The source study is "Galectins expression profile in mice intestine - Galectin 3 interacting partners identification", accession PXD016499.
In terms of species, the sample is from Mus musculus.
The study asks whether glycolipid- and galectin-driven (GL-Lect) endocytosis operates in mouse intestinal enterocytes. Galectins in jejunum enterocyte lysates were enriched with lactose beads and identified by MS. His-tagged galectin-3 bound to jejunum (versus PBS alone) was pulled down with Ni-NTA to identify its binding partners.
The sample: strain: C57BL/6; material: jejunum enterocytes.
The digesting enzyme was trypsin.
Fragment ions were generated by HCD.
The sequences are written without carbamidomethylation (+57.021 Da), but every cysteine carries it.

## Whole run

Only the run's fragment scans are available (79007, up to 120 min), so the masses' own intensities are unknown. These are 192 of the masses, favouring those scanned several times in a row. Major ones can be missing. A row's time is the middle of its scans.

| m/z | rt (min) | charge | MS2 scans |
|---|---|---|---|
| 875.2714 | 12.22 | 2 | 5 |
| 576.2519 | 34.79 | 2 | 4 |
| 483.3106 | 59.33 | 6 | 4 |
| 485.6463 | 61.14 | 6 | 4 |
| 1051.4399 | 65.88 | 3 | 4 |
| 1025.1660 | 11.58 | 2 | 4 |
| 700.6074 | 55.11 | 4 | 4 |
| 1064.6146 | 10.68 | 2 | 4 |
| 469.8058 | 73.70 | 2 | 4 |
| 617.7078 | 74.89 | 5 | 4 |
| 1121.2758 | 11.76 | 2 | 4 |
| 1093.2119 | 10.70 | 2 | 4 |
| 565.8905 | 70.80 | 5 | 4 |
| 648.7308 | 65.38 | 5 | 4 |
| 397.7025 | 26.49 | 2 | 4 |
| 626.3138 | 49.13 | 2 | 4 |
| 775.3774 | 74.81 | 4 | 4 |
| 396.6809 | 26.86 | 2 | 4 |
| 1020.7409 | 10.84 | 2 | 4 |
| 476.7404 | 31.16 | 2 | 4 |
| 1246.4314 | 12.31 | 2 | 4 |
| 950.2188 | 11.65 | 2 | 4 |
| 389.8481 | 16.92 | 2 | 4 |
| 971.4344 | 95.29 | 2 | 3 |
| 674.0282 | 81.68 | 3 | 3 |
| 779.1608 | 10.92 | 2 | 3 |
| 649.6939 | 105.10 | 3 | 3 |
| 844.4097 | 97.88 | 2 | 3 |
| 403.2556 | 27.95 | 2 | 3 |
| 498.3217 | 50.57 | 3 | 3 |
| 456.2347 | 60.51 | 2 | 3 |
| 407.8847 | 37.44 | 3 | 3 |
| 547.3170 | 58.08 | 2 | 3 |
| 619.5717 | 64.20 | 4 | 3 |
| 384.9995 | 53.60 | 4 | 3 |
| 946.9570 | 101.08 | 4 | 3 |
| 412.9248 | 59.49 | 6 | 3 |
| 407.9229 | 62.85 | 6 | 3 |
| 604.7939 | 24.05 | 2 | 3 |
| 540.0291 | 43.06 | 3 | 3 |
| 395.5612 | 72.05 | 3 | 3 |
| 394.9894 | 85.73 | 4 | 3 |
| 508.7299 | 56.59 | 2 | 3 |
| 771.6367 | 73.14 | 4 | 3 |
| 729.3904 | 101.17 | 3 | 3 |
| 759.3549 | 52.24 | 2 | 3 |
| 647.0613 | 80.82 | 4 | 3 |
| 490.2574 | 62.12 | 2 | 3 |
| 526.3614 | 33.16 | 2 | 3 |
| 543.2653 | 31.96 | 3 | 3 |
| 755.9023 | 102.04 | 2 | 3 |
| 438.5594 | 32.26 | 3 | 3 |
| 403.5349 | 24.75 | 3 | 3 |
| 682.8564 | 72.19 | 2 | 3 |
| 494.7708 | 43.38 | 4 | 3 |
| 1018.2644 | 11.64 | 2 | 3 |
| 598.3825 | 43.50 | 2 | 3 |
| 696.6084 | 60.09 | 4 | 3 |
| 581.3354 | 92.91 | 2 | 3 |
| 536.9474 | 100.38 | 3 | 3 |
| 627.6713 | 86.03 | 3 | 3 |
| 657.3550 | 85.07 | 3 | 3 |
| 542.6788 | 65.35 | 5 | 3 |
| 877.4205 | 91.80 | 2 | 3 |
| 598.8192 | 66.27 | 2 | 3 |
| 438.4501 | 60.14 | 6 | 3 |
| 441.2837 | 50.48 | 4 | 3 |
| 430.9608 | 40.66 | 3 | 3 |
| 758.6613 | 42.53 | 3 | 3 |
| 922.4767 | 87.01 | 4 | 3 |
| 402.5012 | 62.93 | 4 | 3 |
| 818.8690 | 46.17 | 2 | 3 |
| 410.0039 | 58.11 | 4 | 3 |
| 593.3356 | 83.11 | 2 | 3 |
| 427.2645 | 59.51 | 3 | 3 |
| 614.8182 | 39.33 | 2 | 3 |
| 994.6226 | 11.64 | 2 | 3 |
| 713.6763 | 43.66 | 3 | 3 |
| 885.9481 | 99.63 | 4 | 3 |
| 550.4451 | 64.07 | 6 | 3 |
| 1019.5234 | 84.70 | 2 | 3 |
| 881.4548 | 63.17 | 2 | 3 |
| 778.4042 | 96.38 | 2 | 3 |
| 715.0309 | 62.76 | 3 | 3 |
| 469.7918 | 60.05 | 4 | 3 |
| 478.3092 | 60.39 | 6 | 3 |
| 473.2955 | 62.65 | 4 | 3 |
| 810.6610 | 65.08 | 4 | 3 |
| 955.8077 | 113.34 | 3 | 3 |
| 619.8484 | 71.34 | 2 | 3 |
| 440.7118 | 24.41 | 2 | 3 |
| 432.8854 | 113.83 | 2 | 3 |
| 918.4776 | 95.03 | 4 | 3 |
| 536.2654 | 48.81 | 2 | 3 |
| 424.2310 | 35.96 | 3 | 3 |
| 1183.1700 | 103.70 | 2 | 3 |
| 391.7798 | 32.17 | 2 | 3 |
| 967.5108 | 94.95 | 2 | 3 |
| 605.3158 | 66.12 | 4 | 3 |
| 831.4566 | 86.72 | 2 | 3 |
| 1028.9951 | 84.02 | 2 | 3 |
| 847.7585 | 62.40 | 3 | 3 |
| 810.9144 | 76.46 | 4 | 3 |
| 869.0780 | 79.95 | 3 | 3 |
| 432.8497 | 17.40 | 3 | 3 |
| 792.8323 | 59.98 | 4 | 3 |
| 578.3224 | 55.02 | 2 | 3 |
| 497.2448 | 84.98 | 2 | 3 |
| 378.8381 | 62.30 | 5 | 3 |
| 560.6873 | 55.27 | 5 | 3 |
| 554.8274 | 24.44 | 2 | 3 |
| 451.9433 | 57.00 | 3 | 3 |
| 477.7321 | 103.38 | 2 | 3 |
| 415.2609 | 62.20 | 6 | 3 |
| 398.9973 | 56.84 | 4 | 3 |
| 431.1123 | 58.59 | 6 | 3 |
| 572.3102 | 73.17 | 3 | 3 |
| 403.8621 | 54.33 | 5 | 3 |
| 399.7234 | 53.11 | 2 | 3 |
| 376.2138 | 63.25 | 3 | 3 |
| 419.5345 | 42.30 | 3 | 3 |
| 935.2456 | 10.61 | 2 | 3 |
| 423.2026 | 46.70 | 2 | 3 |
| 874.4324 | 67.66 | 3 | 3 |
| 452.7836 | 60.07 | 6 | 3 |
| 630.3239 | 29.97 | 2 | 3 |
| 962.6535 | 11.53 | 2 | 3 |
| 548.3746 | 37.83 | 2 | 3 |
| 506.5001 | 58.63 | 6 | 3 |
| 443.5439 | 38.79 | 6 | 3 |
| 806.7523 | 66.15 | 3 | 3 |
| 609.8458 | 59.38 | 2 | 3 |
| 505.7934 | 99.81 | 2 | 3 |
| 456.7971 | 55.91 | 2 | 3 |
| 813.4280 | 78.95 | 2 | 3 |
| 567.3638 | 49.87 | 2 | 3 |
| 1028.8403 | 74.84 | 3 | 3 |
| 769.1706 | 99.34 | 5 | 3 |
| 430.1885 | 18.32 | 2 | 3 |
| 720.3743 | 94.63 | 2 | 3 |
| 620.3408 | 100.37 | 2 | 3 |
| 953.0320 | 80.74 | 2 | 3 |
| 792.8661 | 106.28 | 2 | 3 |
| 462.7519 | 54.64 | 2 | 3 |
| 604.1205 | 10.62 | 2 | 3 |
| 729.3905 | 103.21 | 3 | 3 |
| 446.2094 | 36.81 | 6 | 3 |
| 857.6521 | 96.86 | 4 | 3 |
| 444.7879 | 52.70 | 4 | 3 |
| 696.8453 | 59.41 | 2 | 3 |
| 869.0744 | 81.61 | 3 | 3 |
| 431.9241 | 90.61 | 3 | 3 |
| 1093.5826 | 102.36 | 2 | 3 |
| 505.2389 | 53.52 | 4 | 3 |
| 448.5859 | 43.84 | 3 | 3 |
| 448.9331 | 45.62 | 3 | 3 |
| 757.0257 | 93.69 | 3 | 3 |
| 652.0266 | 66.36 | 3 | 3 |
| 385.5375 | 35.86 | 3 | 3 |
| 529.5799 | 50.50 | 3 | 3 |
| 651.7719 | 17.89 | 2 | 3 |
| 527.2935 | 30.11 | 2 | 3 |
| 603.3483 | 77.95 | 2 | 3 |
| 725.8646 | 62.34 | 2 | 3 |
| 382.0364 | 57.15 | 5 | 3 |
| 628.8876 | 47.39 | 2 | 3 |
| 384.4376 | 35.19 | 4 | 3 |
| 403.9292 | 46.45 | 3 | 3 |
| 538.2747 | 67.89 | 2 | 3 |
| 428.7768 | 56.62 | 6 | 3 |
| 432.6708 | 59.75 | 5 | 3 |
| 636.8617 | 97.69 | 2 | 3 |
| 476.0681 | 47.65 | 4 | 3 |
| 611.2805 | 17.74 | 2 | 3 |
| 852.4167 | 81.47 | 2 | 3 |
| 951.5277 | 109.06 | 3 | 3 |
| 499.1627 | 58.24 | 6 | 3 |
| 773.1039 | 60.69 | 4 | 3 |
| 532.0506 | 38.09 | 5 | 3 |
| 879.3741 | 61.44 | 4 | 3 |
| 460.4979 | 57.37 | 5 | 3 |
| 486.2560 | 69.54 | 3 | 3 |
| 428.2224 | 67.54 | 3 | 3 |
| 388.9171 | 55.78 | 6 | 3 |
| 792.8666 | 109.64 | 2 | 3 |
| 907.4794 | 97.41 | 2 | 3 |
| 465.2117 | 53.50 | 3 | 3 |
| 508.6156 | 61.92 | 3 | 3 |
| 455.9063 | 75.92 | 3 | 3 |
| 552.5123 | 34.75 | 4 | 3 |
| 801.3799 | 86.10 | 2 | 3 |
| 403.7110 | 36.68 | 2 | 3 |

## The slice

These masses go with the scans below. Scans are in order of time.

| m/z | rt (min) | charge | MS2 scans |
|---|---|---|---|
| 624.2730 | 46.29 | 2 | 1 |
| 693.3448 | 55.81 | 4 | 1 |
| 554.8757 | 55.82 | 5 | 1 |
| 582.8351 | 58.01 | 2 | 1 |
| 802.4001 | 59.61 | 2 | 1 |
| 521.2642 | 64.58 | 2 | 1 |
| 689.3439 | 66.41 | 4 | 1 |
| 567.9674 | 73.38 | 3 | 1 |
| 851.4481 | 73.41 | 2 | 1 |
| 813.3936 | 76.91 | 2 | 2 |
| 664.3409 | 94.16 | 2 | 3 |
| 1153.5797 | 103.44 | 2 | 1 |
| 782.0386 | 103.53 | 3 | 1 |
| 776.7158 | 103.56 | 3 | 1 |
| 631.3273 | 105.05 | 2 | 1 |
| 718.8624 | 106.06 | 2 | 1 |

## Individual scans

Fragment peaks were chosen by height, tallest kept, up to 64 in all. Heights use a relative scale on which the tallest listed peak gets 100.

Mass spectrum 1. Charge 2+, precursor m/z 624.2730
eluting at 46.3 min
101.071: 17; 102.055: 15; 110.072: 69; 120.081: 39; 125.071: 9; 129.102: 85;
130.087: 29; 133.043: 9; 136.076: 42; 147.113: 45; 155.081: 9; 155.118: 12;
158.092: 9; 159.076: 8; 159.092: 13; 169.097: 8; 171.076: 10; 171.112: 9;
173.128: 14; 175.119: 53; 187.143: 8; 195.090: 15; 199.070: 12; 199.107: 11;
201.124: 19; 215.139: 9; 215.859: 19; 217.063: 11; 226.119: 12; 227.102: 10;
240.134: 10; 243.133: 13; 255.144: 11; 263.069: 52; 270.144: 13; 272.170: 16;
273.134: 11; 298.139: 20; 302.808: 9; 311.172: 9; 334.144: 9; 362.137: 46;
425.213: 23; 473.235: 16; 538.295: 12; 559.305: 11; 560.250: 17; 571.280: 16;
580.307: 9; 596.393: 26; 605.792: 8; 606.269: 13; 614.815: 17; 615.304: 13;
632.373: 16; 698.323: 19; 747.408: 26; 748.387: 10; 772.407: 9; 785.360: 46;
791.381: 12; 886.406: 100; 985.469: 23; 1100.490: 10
Interpreted peaks: y7 at 886.406, y1 at 175.119, b2 at 263.069, b3 at 362.137, y6 at 785.360, immonium Y at 136.076, y3 at 425.213, y8 at 985.469, b3-CH4SO at 298.139, y5 at 698.323, y4 at 538.295, b2-CH4SO at 199.070, y9 at 1100.490, a3 at 334.144, immonium C(cam) at 133.043, y1-NH3 at 158.092
Interpretation: M[Oxidation]DVTSCISYR
Confidence in the match: 99%

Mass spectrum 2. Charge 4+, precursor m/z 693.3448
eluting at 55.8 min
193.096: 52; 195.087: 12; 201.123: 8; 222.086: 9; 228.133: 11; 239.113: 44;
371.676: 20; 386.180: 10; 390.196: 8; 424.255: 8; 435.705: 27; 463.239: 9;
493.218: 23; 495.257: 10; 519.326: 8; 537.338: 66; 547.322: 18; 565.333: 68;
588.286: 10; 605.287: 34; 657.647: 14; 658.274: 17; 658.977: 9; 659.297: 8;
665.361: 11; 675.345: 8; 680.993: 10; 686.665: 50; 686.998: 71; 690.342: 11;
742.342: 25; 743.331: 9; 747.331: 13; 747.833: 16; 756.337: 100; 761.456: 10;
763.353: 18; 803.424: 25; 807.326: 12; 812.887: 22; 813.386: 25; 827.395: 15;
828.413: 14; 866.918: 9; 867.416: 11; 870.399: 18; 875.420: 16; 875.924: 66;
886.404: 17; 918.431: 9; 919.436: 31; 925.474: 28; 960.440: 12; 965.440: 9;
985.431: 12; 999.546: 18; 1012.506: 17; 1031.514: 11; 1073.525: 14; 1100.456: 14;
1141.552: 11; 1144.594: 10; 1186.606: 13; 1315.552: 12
Interpreted peaks: y6 at 803.424, b13++ isotope at 813.386, b13++ at 812.887, y8 at 999.546, b12++ at 763.353, b14++ at 886.404, y5 at 690.342, b9+++ at 390.196
Interpretation: VWAHYEERPVEEVM[Oxidation]PVLEEKER
Confidence in the match: 90%

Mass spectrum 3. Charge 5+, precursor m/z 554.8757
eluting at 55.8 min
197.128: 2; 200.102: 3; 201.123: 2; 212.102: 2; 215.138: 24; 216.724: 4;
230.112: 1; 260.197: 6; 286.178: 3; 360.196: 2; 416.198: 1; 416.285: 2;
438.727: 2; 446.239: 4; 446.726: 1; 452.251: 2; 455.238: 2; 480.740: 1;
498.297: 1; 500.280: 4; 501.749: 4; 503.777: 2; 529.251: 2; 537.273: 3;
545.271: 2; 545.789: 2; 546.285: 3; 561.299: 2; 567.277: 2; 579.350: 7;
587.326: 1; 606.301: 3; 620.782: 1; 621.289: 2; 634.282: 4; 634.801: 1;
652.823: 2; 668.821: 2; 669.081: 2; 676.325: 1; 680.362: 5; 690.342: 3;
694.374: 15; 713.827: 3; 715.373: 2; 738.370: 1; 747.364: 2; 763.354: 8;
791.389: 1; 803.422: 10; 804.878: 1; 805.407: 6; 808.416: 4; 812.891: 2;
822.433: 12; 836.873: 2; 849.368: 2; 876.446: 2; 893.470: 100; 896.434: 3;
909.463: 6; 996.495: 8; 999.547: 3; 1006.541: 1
Same neutral mass as scan 2, at another charge and at about the same time. The peaks in common include scan 2's b12++, b13++, y5, y6 and y8.
Interpreted peaks: y6 at 803.422, b12++ at 763.354, y8++ at 500.280, y8 at 999.547, y5 at 690.342, b13++ at 812.891, y4 at 561.299
Interpretation: VWAHYEERPVEEVM[Oxidation]PVLEEKER
Confidence in the match: 90%
Another precursor seems to contribute: ISTQLDFASK/2 at m/z 555.30, with b2 at 201.123, y4 at 452.251, y5 at 567.277, y6 at 680.362, b7 at 805.407, y7 at 808.416, b8 at 876.446, y8 at 909.463, y9 at 996.495

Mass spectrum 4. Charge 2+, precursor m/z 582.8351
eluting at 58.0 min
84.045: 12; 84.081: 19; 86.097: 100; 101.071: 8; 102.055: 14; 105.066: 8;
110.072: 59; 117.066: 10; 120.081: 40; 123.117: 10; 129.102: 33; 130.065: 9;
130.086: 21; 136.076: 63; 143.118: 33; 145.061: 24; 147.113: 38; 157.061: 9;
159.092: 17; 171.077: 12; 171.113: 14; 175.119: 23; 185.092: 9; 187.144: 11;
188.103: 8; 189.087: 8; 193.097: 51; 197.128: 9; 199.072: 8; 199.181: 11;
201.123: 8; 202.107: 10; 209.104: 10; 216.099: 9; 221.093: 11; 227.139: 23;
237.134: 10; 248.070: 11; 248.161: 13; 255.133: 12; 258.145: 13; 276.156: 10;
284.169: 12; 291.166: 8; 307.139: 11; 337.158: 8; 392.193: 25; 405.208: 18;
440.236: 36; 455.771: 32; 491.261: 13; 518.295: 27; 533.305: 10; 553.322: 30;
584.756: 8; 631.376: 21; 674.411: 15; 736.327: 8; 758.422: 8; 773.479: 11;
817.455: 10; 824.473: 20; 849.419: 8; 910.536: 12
Interpreted peaks: immonium L/I at 86.097, immonium H at 110.072, y1 at 147.113, y1-H2O at 129.102, y8++ at 455.771, b3 at 392.193, a2 at 227.139, y1-NH3 at 130.086, immonium K-NH3 at 84.081, y6 at 674.411, immonium E at 102.055, y2-H2O at 258.145, b4 at 491.261, b2 at 255.133, y8 at 910.536, immonium E-H2O at 84.045, y7 at 773.479, y2 at 276.156, b7-H2O at 758.422
Interpretation: [Delta:H(2)C(2)]-VEHVVSVLEK
Confidence in the match: 80%

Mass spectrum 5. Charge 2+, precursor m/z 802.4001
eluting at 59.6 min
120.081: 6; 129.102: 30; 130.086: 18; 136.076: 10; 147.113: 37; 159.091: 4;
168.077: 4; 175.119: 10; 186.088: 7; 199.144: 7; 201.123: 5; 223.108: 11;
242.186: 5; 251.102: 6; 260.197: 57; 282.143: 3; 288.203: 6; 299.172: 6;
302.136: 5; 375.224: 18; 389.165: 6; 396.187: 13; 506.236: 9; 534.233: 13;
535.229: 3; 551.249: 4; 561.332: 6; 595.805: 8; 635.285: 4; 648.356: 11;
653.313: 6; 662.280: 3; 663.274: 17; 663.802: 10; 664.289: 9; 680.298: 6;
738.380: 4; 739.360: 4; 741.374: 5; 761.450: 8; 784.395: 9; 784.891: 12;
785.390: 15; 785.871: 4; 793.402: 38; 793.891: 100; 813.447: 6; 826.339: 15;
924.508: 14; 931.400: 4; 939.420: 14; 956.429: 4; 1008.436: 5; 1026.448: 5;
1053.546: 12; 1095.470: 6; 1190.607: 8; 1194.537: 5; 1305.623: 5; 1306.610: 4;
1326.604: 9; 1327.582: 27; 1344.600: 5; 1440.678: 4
Interpreted peaks: prec-NH3++ at 793.891, y2 at 260.197, prec-H2O++ at 793.402, y1 at 147.113, y1-H2O at 129.102, b12-NH3 at 1327.582, y1-NH3 at 130.086, y3 at 375.224, b6-NH3 at 663.274, b7-NH3 at 826.339, y8 at 924.508, b8-NH3 at 939.420, b5-NH3 at 534.233, b4-H2O at 396.187, y9 at 1053.546, y6 at 648.356, immonium Y at 136.076, b12-H2O++ at 663.802, b12-H2O at 1326.604, b12-NH3++ at 664.289, y10 at 1190.607, y7 at 761.450, y10++ at 595.805, b2 at 186.088, y11++ at 653.313, y5 at 561.332, internal SSVD at 389.165, b3 at 299.172, b6 at 680.298, y11 at 1305.623, y2-H2O at 242.186, internal LS at 201.123, b9-NH3 at 1026.448, b12 at 1344.600, internal SVD at 302.136, b13-NH3 at 1440.678, y13++ at 738.380, b2-H2O at 168.077, b8 at 956.429, b5 at 551.249, b3-NH3 at 282.143, b6-H2O at 662.280
Interpretation: QGIDHEYLSSVDLK
Confidence in the match: 99%

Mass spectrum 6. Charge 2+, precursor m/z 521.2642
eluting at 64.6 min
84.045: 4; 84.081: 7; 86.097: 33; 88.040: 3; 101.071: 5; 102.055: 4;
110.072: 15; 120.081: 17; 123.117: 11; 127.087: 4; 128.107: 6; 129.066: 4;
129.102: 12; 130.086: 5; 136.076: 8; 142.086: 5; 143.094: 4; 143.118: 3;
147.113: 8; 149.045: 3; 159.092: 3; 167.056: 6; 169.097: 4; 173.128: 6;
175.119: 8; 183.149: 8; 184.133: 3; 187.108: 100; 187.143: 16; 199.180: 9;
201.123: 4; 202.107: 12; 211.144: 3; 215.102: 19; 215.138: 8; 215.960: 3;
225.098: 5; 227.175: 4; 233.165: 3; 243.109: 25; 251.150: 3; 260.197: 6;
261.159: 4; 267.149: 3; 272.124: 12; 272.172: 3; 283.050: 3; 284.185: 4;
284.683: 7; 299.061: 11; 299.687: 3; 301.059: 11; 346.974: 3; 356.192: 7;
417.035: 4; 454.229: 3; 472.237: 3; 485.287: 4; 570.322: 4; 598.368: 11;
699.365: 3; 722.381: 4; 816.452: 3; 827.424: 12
Interpreted peaks: a2 at 187.108, immonium L/I at 86.097, y2 at 243.109, b2 at 215.102, internal TL-CO at 187.143, immonium H at 110.072, y8 at 827.424, b3 at 272.124, internal LL-CO at 199.180, internal TL at 215.138, y3 at 356.192, internal GA-CO at 101.071, y2-H2O at 225.098, y5 at 570.322, internal LL at 227.175, internal GA at 129.066, immonium E at 102.055, immonium E-H2O at 84.045, internal LH at 251.150, y6 at 699.365, a1 at 88.040
Interpretation: DVGAETLLHS
Confidence in the match: 99%

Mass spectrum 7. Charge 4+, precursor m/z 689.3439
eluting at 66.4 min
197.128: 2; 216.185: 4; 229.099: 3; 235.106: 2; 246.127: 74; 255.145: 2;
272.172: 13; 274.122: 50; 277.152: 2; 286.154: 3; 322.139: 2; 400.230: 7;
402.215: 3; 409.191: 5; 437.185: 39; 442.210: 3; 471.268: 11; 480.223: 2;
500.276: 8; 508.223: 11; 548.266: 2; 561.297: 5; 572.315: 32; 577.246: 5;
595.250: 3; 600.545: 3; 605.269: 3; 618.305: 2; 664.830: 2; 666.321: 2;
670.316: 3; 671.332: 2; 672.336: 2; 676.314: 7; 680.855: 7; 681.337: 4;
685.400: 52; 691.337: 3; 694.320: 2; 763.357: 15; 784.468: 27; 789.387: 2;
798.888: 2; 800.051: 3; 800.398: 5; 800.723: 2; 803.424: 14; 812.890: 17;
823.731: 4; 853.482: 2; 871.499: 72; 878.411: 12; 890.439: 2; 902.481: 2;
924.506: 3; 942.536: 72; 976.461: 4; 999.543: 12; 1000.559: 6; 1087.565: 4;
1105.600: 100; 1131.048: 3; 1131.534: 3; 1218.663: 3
Compared with scan 3, the neutral mass is about 16.00 Da lighter. The peaks in common include scan 3's b12++, b13++, y4, y6, y8 and y8++.
Interpreted peaks: b13++ at 812.890, b12++ at 763.357, y6 at 803.424, y8 at 999.543, b14++ at 878.411, y8++ at 500.276, y4 at 561.297, y20+++ at 823.731, b16++ at 976.461, y6++ at 402.215, y19+++ at 800.051, y18++ at 1131.048, b2 at 286.154, y7 at 902.481, y5-H2O at 672.336, y11-NH3++ at 671.332
Interpretation: VWAHYEERPVEEVMPVLEEKER
Confidence in the match: 90%
Another precursor seems to contribute: CLYASVLTAQPR/2 at m/z 689.86, with y2 at 272.172, b2 at 274.122, y3 at 400.230, b3 at 437.185, y4 at 471.268, b4 at 508.223, y5 at 572.315, b5 at 595.250, y6 at 685.400, b6 at 694.320, y7 at 784.468, y8 at 871.499, y9 at 942.536, y10 at 1105.600

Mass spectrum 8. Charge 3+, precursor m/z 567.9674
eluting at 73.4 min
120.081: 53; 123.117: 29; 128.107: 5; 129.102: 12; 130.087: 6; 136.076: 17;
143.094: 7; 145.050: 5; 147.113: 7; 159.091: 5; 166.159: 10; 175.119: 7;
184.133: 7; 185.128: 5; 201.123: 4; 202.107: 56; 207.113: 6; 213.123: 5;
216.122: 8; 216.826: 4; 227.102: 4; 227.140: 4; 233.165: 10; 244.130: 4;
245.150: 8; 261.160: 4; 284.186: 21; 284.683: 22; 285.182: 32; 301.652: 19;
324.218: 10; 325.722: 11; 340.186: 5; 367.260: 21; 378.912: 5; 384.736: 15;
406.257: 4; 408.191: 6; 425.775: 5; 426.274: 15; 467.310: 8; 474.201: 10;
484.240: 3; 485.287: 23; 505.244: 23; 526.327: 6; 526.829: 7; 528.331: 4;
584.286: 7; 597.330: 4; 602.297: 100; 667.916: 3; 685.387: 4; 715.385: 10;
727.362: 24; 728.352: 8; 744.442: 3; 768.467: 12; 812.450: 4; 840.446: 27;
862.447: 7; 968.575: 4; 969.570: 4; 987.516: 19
Interpreted peaks: y5 at 602.297, immonium F at 120.081, b8 at 840.446, b7 at 727.362, y4 at 505.244, b9 at 987.516, y5++ at 301.652, y1-H2O at 129.102, y6 at 715.385, y5-H2O at 584.286, y7 at 862.447, y1 at 147.113, y3 at 408.191, y1-NH3 at 130.087, internal PEL at 340.186, b2-NH3 at 227.102, a8 at 812.450, b2 at 244.130, internal PELSG at 484.240
Interpretation: KDPELSGIFLPPCTK
Confidence in the match: 99%

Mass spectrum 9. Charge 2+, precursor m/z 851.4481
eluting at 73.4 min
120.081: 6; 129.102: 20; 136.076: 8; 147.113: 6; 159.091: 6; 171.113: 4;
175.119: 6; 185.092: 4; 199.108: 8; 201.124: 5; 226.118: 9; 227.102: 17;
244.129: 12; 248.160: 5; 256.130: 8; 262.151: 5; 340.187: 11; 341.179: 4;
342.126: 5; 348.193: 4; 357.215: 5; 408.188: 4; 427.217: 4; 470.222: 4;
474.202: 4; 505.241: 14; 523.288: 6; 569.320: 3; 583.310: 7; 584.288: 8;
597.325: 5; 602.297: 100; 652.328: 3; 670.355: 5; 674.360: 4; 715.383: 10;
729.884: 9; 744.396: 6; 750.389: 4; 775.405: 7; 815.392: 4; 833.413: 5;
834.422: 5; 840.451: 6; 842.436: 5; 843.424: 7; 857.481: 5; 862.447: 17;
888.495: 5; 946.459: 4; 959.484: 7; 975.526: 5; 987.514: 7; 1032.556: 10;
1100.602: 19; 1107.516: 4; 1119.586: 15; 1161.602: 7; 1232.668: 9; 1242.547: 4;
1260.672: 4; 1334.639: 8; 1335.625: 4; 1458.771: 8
The same neutral mass as scan 8, in a different charge state and at about the same time. The peaks in common include scan 8's b8, b9, y1, y3, y4, y5, y6 and y7.
Interpreted peaks: y5 at 602.297, y1-H2O at 129.102, b10 at 1100.602, y7 at 862.447, b2-NH3 at 227.102, y10 at 1119.586, y4 at 505.241, b2 at 244.129, internal PEL at 340.187, y9 at 1032.556, y6 at 715.383, b2-H2O at 226.118, y13++ at 729.884, y11 at 1232.668, y13 at 1458.771, y5-H2O at 584.288, b9 at 987.514, b5 at 583.310, y1 at 147.113, b8 at 840.451, immonium F at 120.081, internal PELSGI at 597.325, prec-H2O++ at 842.436, y8 at 975.526, internal LS at 201.124, y2 at 248.160, internal GI at 171.113, b4 at 470.222, y3 at 408.188, internal PELS at 427.217, b3 at 341.179, b6-H2O at 652.328
Interpretation: KDPELSGIFLPPCTK
Confidence in the match: 99%

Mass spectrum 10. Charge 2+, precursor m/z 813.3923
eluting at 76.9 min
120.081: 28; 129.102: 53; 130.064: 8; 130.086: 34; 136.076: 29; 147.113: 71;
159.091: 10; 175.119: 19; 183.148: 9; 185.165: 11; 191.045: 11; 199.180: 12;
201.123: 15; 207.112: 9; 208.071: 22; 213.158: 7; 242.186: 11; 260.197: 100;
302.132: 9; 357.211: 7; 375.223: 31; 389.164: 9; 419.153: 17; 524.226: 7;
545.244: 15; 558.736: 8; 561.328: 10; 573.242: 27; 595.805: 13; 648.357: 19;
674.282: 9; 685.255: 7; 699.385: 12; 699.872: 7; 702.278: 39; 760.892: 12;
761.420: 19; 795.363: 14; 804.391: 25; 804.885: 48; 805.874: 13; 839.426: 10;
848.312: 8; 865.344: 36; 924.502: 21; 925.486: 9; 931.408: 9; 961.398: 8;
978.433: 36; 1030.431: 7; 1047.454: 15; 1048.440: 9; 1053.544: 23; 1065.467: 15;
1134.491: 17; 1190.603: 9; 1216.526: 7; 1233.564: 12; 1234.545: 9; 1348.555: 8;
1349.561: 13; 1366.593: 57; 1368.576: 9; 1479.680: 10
Relative to scan 5, the neutral mass is about 21.98 Da heavier. Recurring here: that scan's y2, y3, y5, y6, y8, y9, y10 and y10++. Moved by the same mass: scan 5's b5 to 573.242, b6 to 702.278, b8 to 978.433, b12 to 1366.593.
Interpreted peaks: y2 at 260.197, y1 at 147.113, b12 at 1366.593, y1-H2O at 129.102, prec-NH3++ at 804.885, b6 at 702.278, b8 at 978.433, b7 at 865.344, y1-NH3 at 130.086, y3 at 375.223, immonium Y at 136.076, b5 at 573.242, prec-H2O++ at 804.391, y9 at 1053.544, y8 at 924.502, y6 at 648.357, b10-H2O at 1134.491, b4-NH3 at 419.153, internal LS at 201.123, a5 at 545.244, b9-H2O at 1047.454, b9 at 1065.467, y10++ at 595.805, b12-NH3 at 1349.561, y2-H2O at 242.186, b13 at 1479.680, y5 at 561.328, y10 at 1190.603, a6 at 674.282, b9-NH3 at 1048.440, internal SSVD at 389.164, internal SVD at 302.132, b7-NH3 at 848.312, b8-NH3 at 961.398, b6-NH3 at 685.255, y3-H2O at 357.211, b9-H2O++ at 524.226
Interpretation: QGIDHEYLSSVDLK with a sodium ion in place of a proton (+21.982 Da); the site is not settled
Confidence in the match: 90%

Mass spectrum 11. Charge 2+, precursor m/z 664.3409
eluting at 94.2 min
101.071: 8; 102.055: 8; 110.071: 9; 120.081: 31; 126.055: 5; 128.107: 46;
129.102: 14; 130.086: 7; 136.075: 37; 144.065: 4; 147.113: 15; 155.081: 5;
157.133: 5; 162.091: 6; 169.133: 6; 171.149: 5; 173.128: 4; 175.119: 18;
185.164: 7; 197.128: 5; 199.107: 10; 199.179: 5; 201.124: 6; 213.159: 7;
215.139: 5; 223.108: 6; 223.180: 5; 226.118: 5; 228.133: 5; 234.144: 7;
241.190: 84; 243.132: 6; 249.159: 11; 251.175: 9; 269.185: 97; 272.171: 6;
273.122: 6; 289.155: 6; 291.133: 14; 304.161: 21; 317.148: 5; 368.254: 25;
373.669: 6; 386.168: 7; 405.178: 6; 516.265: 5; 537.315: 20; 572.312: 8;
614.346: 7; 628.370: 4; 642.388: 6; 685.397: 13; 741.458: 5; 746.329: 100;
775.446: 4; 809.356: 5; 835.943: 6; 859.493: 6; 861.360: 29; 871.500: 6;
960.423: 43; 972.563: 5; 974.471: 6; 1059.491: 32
Interpreted peaks: y6 at 746.329, b2 at 269.185, a2 at 241.190, a1 at 128.107, y8 at 960.423, y9 at 1059.491, y7 at 861.360, b3 at 368.254, y2 at 304.161, y1 at 175.119, b2-H2O at 251.175, immonium E at 102.055, internal LV at 213.159, internal LV-CO at 185.164, y6++ at 373.669
Interpretation: [Acetyl]-LLVVDPETDER
Confidence in the match: 75%

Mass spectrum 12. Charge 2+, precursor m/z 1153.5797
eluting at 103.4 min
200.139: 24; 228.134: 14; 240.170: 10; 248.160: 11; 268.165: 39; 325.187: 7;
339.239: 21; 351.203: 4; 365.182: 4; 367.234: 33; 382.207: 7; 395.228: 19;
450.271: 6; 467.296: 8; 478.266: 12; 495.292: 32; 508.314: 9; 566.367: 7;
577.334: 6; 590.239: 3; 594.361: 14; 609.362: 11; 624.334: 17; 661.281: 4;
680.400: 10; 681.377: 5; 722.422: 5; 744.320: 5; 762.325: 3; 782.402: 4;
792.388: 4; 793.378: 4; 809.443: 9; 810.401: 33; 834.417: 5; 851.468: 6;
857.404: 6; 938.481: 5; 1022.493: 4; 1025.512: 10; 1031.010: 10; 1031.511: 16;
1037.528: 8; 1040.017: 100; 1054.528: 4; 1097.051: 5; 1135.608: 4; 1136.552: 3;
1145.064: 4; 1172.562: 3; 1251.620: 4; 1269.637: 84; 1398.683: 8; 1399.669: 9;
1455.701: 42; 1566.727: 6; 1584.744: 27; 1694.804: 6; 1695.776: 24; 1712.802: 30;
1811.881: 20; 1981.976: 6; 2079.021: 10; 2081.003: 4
Interpreted peaks: y19++ at 1040.017, y11 at 1269.637, y13 at 1455.701, internal LPG at 268.165, internal PGLV at 367.234, b5 at 495.292, y15 at 1712.802, y14 at 1584.744, y15-NH3 at 1695.776, a2 at 200.139, y16 at 1811.881, y3 at 395.228, internal PGLVQE at 624.334, y19-NH3++ at 1031.511, b2 at 228.134, b6 at 594.361, b5-NH3 at 478.266, y2 at 248.160, y5 at 609.362, y19-H2O++ at 1031.010, y9 at 1025.512, y6 at 680.400, y19 at 2079.021, y4 at 508.314, y7 at 809.443, b10 at 1037.528, a5 at 467.296, y12 at 1398.683, b4 at 382.207, b3 at 325.187, a6 at 566.367, b6-NH3 at 577.334, b8 at 851.468, y18 at 1981.976, y15-H2O at 1694.804, y14-H2O at 1566.727, b7 at 722.422, y8 at 938.481, internal PFSEEA at 661.281, b4-NH3 at 365.182, y11-H2O at 1251.620, prec-NH3++ at 1145.064
Interpretation: NLPGLVQEGEPFSEEATLFTK
Confidence in the match: 99%

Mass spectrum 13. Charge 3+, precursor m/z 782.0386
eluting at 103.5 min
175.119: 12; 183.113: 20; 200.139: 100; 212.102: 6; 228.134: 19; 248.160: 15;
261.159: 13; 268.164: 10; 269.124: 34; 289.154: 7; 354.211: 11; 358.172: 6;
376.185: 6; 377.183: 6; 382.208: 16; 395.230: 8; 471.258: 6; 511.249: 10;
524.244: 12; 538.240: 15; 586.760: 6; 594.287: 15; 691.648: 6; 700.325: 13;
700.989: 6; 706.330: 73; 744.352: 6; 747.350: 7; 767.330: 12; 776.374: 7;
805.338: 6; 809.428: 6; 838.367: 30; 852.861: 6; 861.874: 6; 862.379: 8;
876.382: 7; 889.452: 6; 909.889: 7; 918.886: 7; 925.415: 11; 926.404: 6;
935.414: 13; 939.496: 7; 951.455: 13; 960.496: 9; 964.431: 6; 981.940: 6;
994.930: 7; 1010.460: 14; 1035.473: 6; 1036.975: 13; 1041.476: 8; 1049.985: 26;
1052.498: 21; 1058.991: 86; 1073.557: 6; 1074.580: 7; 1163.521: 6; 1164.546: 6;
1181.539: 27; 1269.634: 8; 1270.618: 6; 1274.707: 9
Interpreted peaks: a2 at 200.139, y19++ at 1058.991, y19+++ at 706.330, y19-H2O++ at 1049.985, b2 at 228.134, b4 at 382.208, y2 at 248.160, y18++ at 1010.460, a4 at 354.211, y16++ at 925.415, internal LPG at 268.164, y11 at 1269.634, y3 at 395.230, prec-NH3+++ at 776.374, y17++ at 981.940, y7 at 809.428
Interpretation: NLPGLVQEGEPFSEEATLFTK, carrying a calcium ion in place of two protons (+37.947 Da) at an undetermined site
Confidence in the match: 40%

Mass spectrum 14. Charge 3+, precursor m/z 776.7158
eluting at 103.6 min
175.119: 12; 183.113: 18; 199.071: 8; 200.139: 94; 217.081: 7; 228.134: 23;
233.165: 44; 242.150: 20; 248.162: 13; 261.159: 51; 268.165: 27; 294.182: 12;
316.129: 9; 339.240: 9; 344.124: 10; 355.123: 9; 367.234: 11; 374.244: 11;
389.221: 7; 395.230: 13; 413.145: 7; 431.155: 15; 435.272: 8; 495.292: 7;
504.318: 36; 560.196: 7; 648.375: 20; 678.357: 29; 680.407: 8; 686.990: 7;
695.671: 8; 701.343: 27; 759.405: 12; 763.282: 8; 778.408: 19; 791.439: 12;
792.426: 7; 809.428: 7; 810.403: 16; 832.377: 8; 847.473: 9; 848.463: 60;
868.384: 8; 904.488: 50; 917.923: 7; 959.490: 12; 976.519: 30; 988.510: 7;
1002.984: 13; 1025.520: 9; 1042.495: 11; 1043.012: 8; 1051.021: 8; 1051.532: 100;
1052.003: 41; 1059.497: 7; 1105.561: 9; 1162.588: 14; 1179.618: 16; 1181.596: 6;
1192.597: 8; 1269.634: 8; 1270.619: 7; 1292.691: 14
Interpreted peaks: a2 at 200.139, b2 at 228.134, y2 at 248.162, y3 at 395.230, y7-H2O at 791.439, b10-NH3 at 1042.495, y9 at 1025.520, y11 at 1269.634, y19++ at 1051.021, y6 at 680.407, b5 at 495.292, b10 at 1059.497, y7-NH3 at 792.426, y7 at 809.428
Interpretation: NLPGLVQEGEPFSEEATLFTK plus a sodium ion in place of a proton (+21.982 Da), site not determined
Confidence in the match: 40%

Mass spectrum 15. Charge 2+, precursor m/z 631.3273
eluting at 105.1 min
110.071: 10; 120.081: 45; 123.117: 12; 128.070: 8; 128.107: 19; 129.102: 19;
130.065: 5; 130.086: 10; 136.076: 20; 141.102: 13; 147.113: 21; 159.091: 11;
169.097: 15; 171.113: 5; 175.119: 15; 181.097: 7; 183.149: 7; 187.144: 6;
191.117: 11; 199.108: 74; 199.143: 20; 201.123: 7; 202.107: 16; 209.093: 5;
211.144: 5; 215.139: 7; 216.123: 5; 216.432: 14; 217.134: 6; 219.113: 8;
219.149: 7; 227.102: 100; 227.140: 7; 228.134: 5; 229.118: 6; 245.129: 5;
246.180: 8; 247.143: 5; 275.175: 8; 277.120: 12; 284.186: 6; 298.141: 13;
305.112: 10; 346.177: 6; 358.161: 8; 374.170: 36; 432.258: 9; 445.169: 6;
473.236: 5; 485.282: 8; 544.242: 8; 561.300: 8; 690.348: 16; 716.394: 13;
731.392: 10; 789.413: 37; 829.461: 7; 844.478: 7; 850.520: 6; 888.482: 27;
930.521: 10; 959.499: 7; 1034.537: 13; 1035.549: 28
Interpreted peaks: b2 at 227.102, a2 at 199.108, immonium F at 120.081, y6 at 789.413, b3 at 374.170, y8 at 1035.549, y7 at 888.482, y1 at 147.113, internal VV at 199.143, y1-H2O at 129.102, y5 at 690.348, immonium W at 159.091, internal AF-CO at 191.117, y1-NH3 at 130.086, y3 at 432.258, internal VEE at 358.161, internal AF at 219.113, a1 at 128.070, y2 at 246.180, internal VEEW at 544.242, y4 at 561.300, internal FV-CO at 219.149, internal VE-CO at 201.123, internal VE at 229.118, internal EEW at 445.169, a3 at 346.177, b4 at 473.236, internal FV at 247.143, b2-H2O at 209.093
Interpretation: [Delta:H(2)C(2)]-EAFVVEEWVK
Confidence in the match: 90%

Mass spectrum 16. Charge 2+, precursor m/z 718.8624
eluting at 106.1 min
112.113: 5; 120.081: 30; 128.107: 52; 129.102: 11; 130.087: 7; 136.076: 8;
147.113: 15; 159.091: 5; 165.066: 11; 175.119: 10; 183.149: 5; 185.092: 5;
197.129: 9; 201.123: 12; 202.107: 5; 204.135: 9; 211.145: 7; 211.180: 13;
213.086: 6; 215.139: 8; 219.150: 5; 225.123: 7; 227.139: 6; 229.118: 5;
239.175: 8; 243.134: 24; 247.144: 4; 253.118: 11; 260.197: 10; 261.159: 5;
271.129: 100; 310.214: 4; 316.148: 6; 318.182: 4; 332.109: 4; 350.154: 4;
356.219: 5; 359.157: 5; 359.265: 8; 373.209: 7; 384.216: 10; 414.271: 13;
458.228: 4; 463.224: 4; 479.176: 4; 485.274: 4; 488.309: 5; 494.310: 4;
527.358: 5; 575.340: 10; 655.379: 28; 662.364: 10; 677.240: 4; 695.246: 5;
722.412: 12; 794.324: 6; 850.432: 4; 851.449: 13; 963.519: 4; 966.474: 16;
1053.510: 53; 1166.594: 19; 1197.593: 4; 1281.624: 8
Interpreted peaks: b2 at 271.129, y9 at 1053.510, a1 at 128.107, immonium F at 120.081, a2 at 243.134, y10 at 1166.594, y8 at 966.474, y1 at 147.113, y7 at 851.449, internal IS at 201.123, y6 at 722.412, b2-H2O at 253.118, y1-H2O at 129.102, y2 at 260.197, y5 at 575.340, b3 at 384.216, y3 at 359.265, y11 at 1281.624, y1-NH3 at 130.087, internal DIS at 316.148, y4 at 488.309, internal DI at 229.118, a3 at 356.219, internal SDE at 332.109, internal SDEF at 479.176
Interpretation: [Acetyl]-LDISDEFSEVIK
Confidence in the match: 80%

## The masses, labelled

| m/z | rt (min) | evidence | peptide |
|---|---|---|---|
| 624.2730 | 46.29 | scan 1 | M[Oxidation]DVTSCISYR |
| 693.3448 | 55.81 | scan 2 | VWAHYEERPVEEVM[Oxidation]PVLEEKER |
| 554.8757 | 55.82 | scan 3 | VWAHYEERPVEEVM[Oxidation]PVLEEKER |
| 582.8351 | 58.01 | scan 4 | [Delta:H(2)C(2)]-VEHVVSVLEK (uncertain) |
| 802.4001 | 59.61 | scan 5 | QGIDHEYLSSVDLK |
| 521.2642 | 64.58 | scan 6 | DVGAETLLHS |
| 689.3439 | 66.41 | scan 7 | VWAHYEERPVEEVMPVLEEKER |
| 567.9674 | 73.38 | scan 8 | KDPELSGIFLPPCTK |
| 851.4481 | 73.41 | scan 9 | KDPELSGIFLPPCTK |
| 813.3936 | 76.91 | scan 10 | QGIDHEYLSSVDLK with a sodium ion in place of a proton (+21.982 Da) (unlocalised) |
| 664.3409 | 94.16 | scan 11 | [Acetyl]-LLVVDPETDER (uncertain) |
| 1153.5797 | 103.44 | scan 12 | NLPGLVQEGEPFSEEATLFTK |
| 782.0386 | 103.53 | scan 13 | NLPGLVQEGEPFSEEATLFTK with a calcium ion in place of two protons (+37.947 Da) (unlocalised) (only a guess) |
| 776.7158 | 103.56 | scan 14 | NLPGLVQEGEPFSEEATLFTK, carrying a sodium ion in place of a proton (+21.982 Da) at an undetermined site (only a guess) |
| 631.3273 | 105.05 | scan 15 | [Delta:H(2)C(2)]-EAFVVEEWVK |
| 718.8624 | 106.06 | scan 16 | [Acetyl]-LDISDEFSEVIK (uncertain) |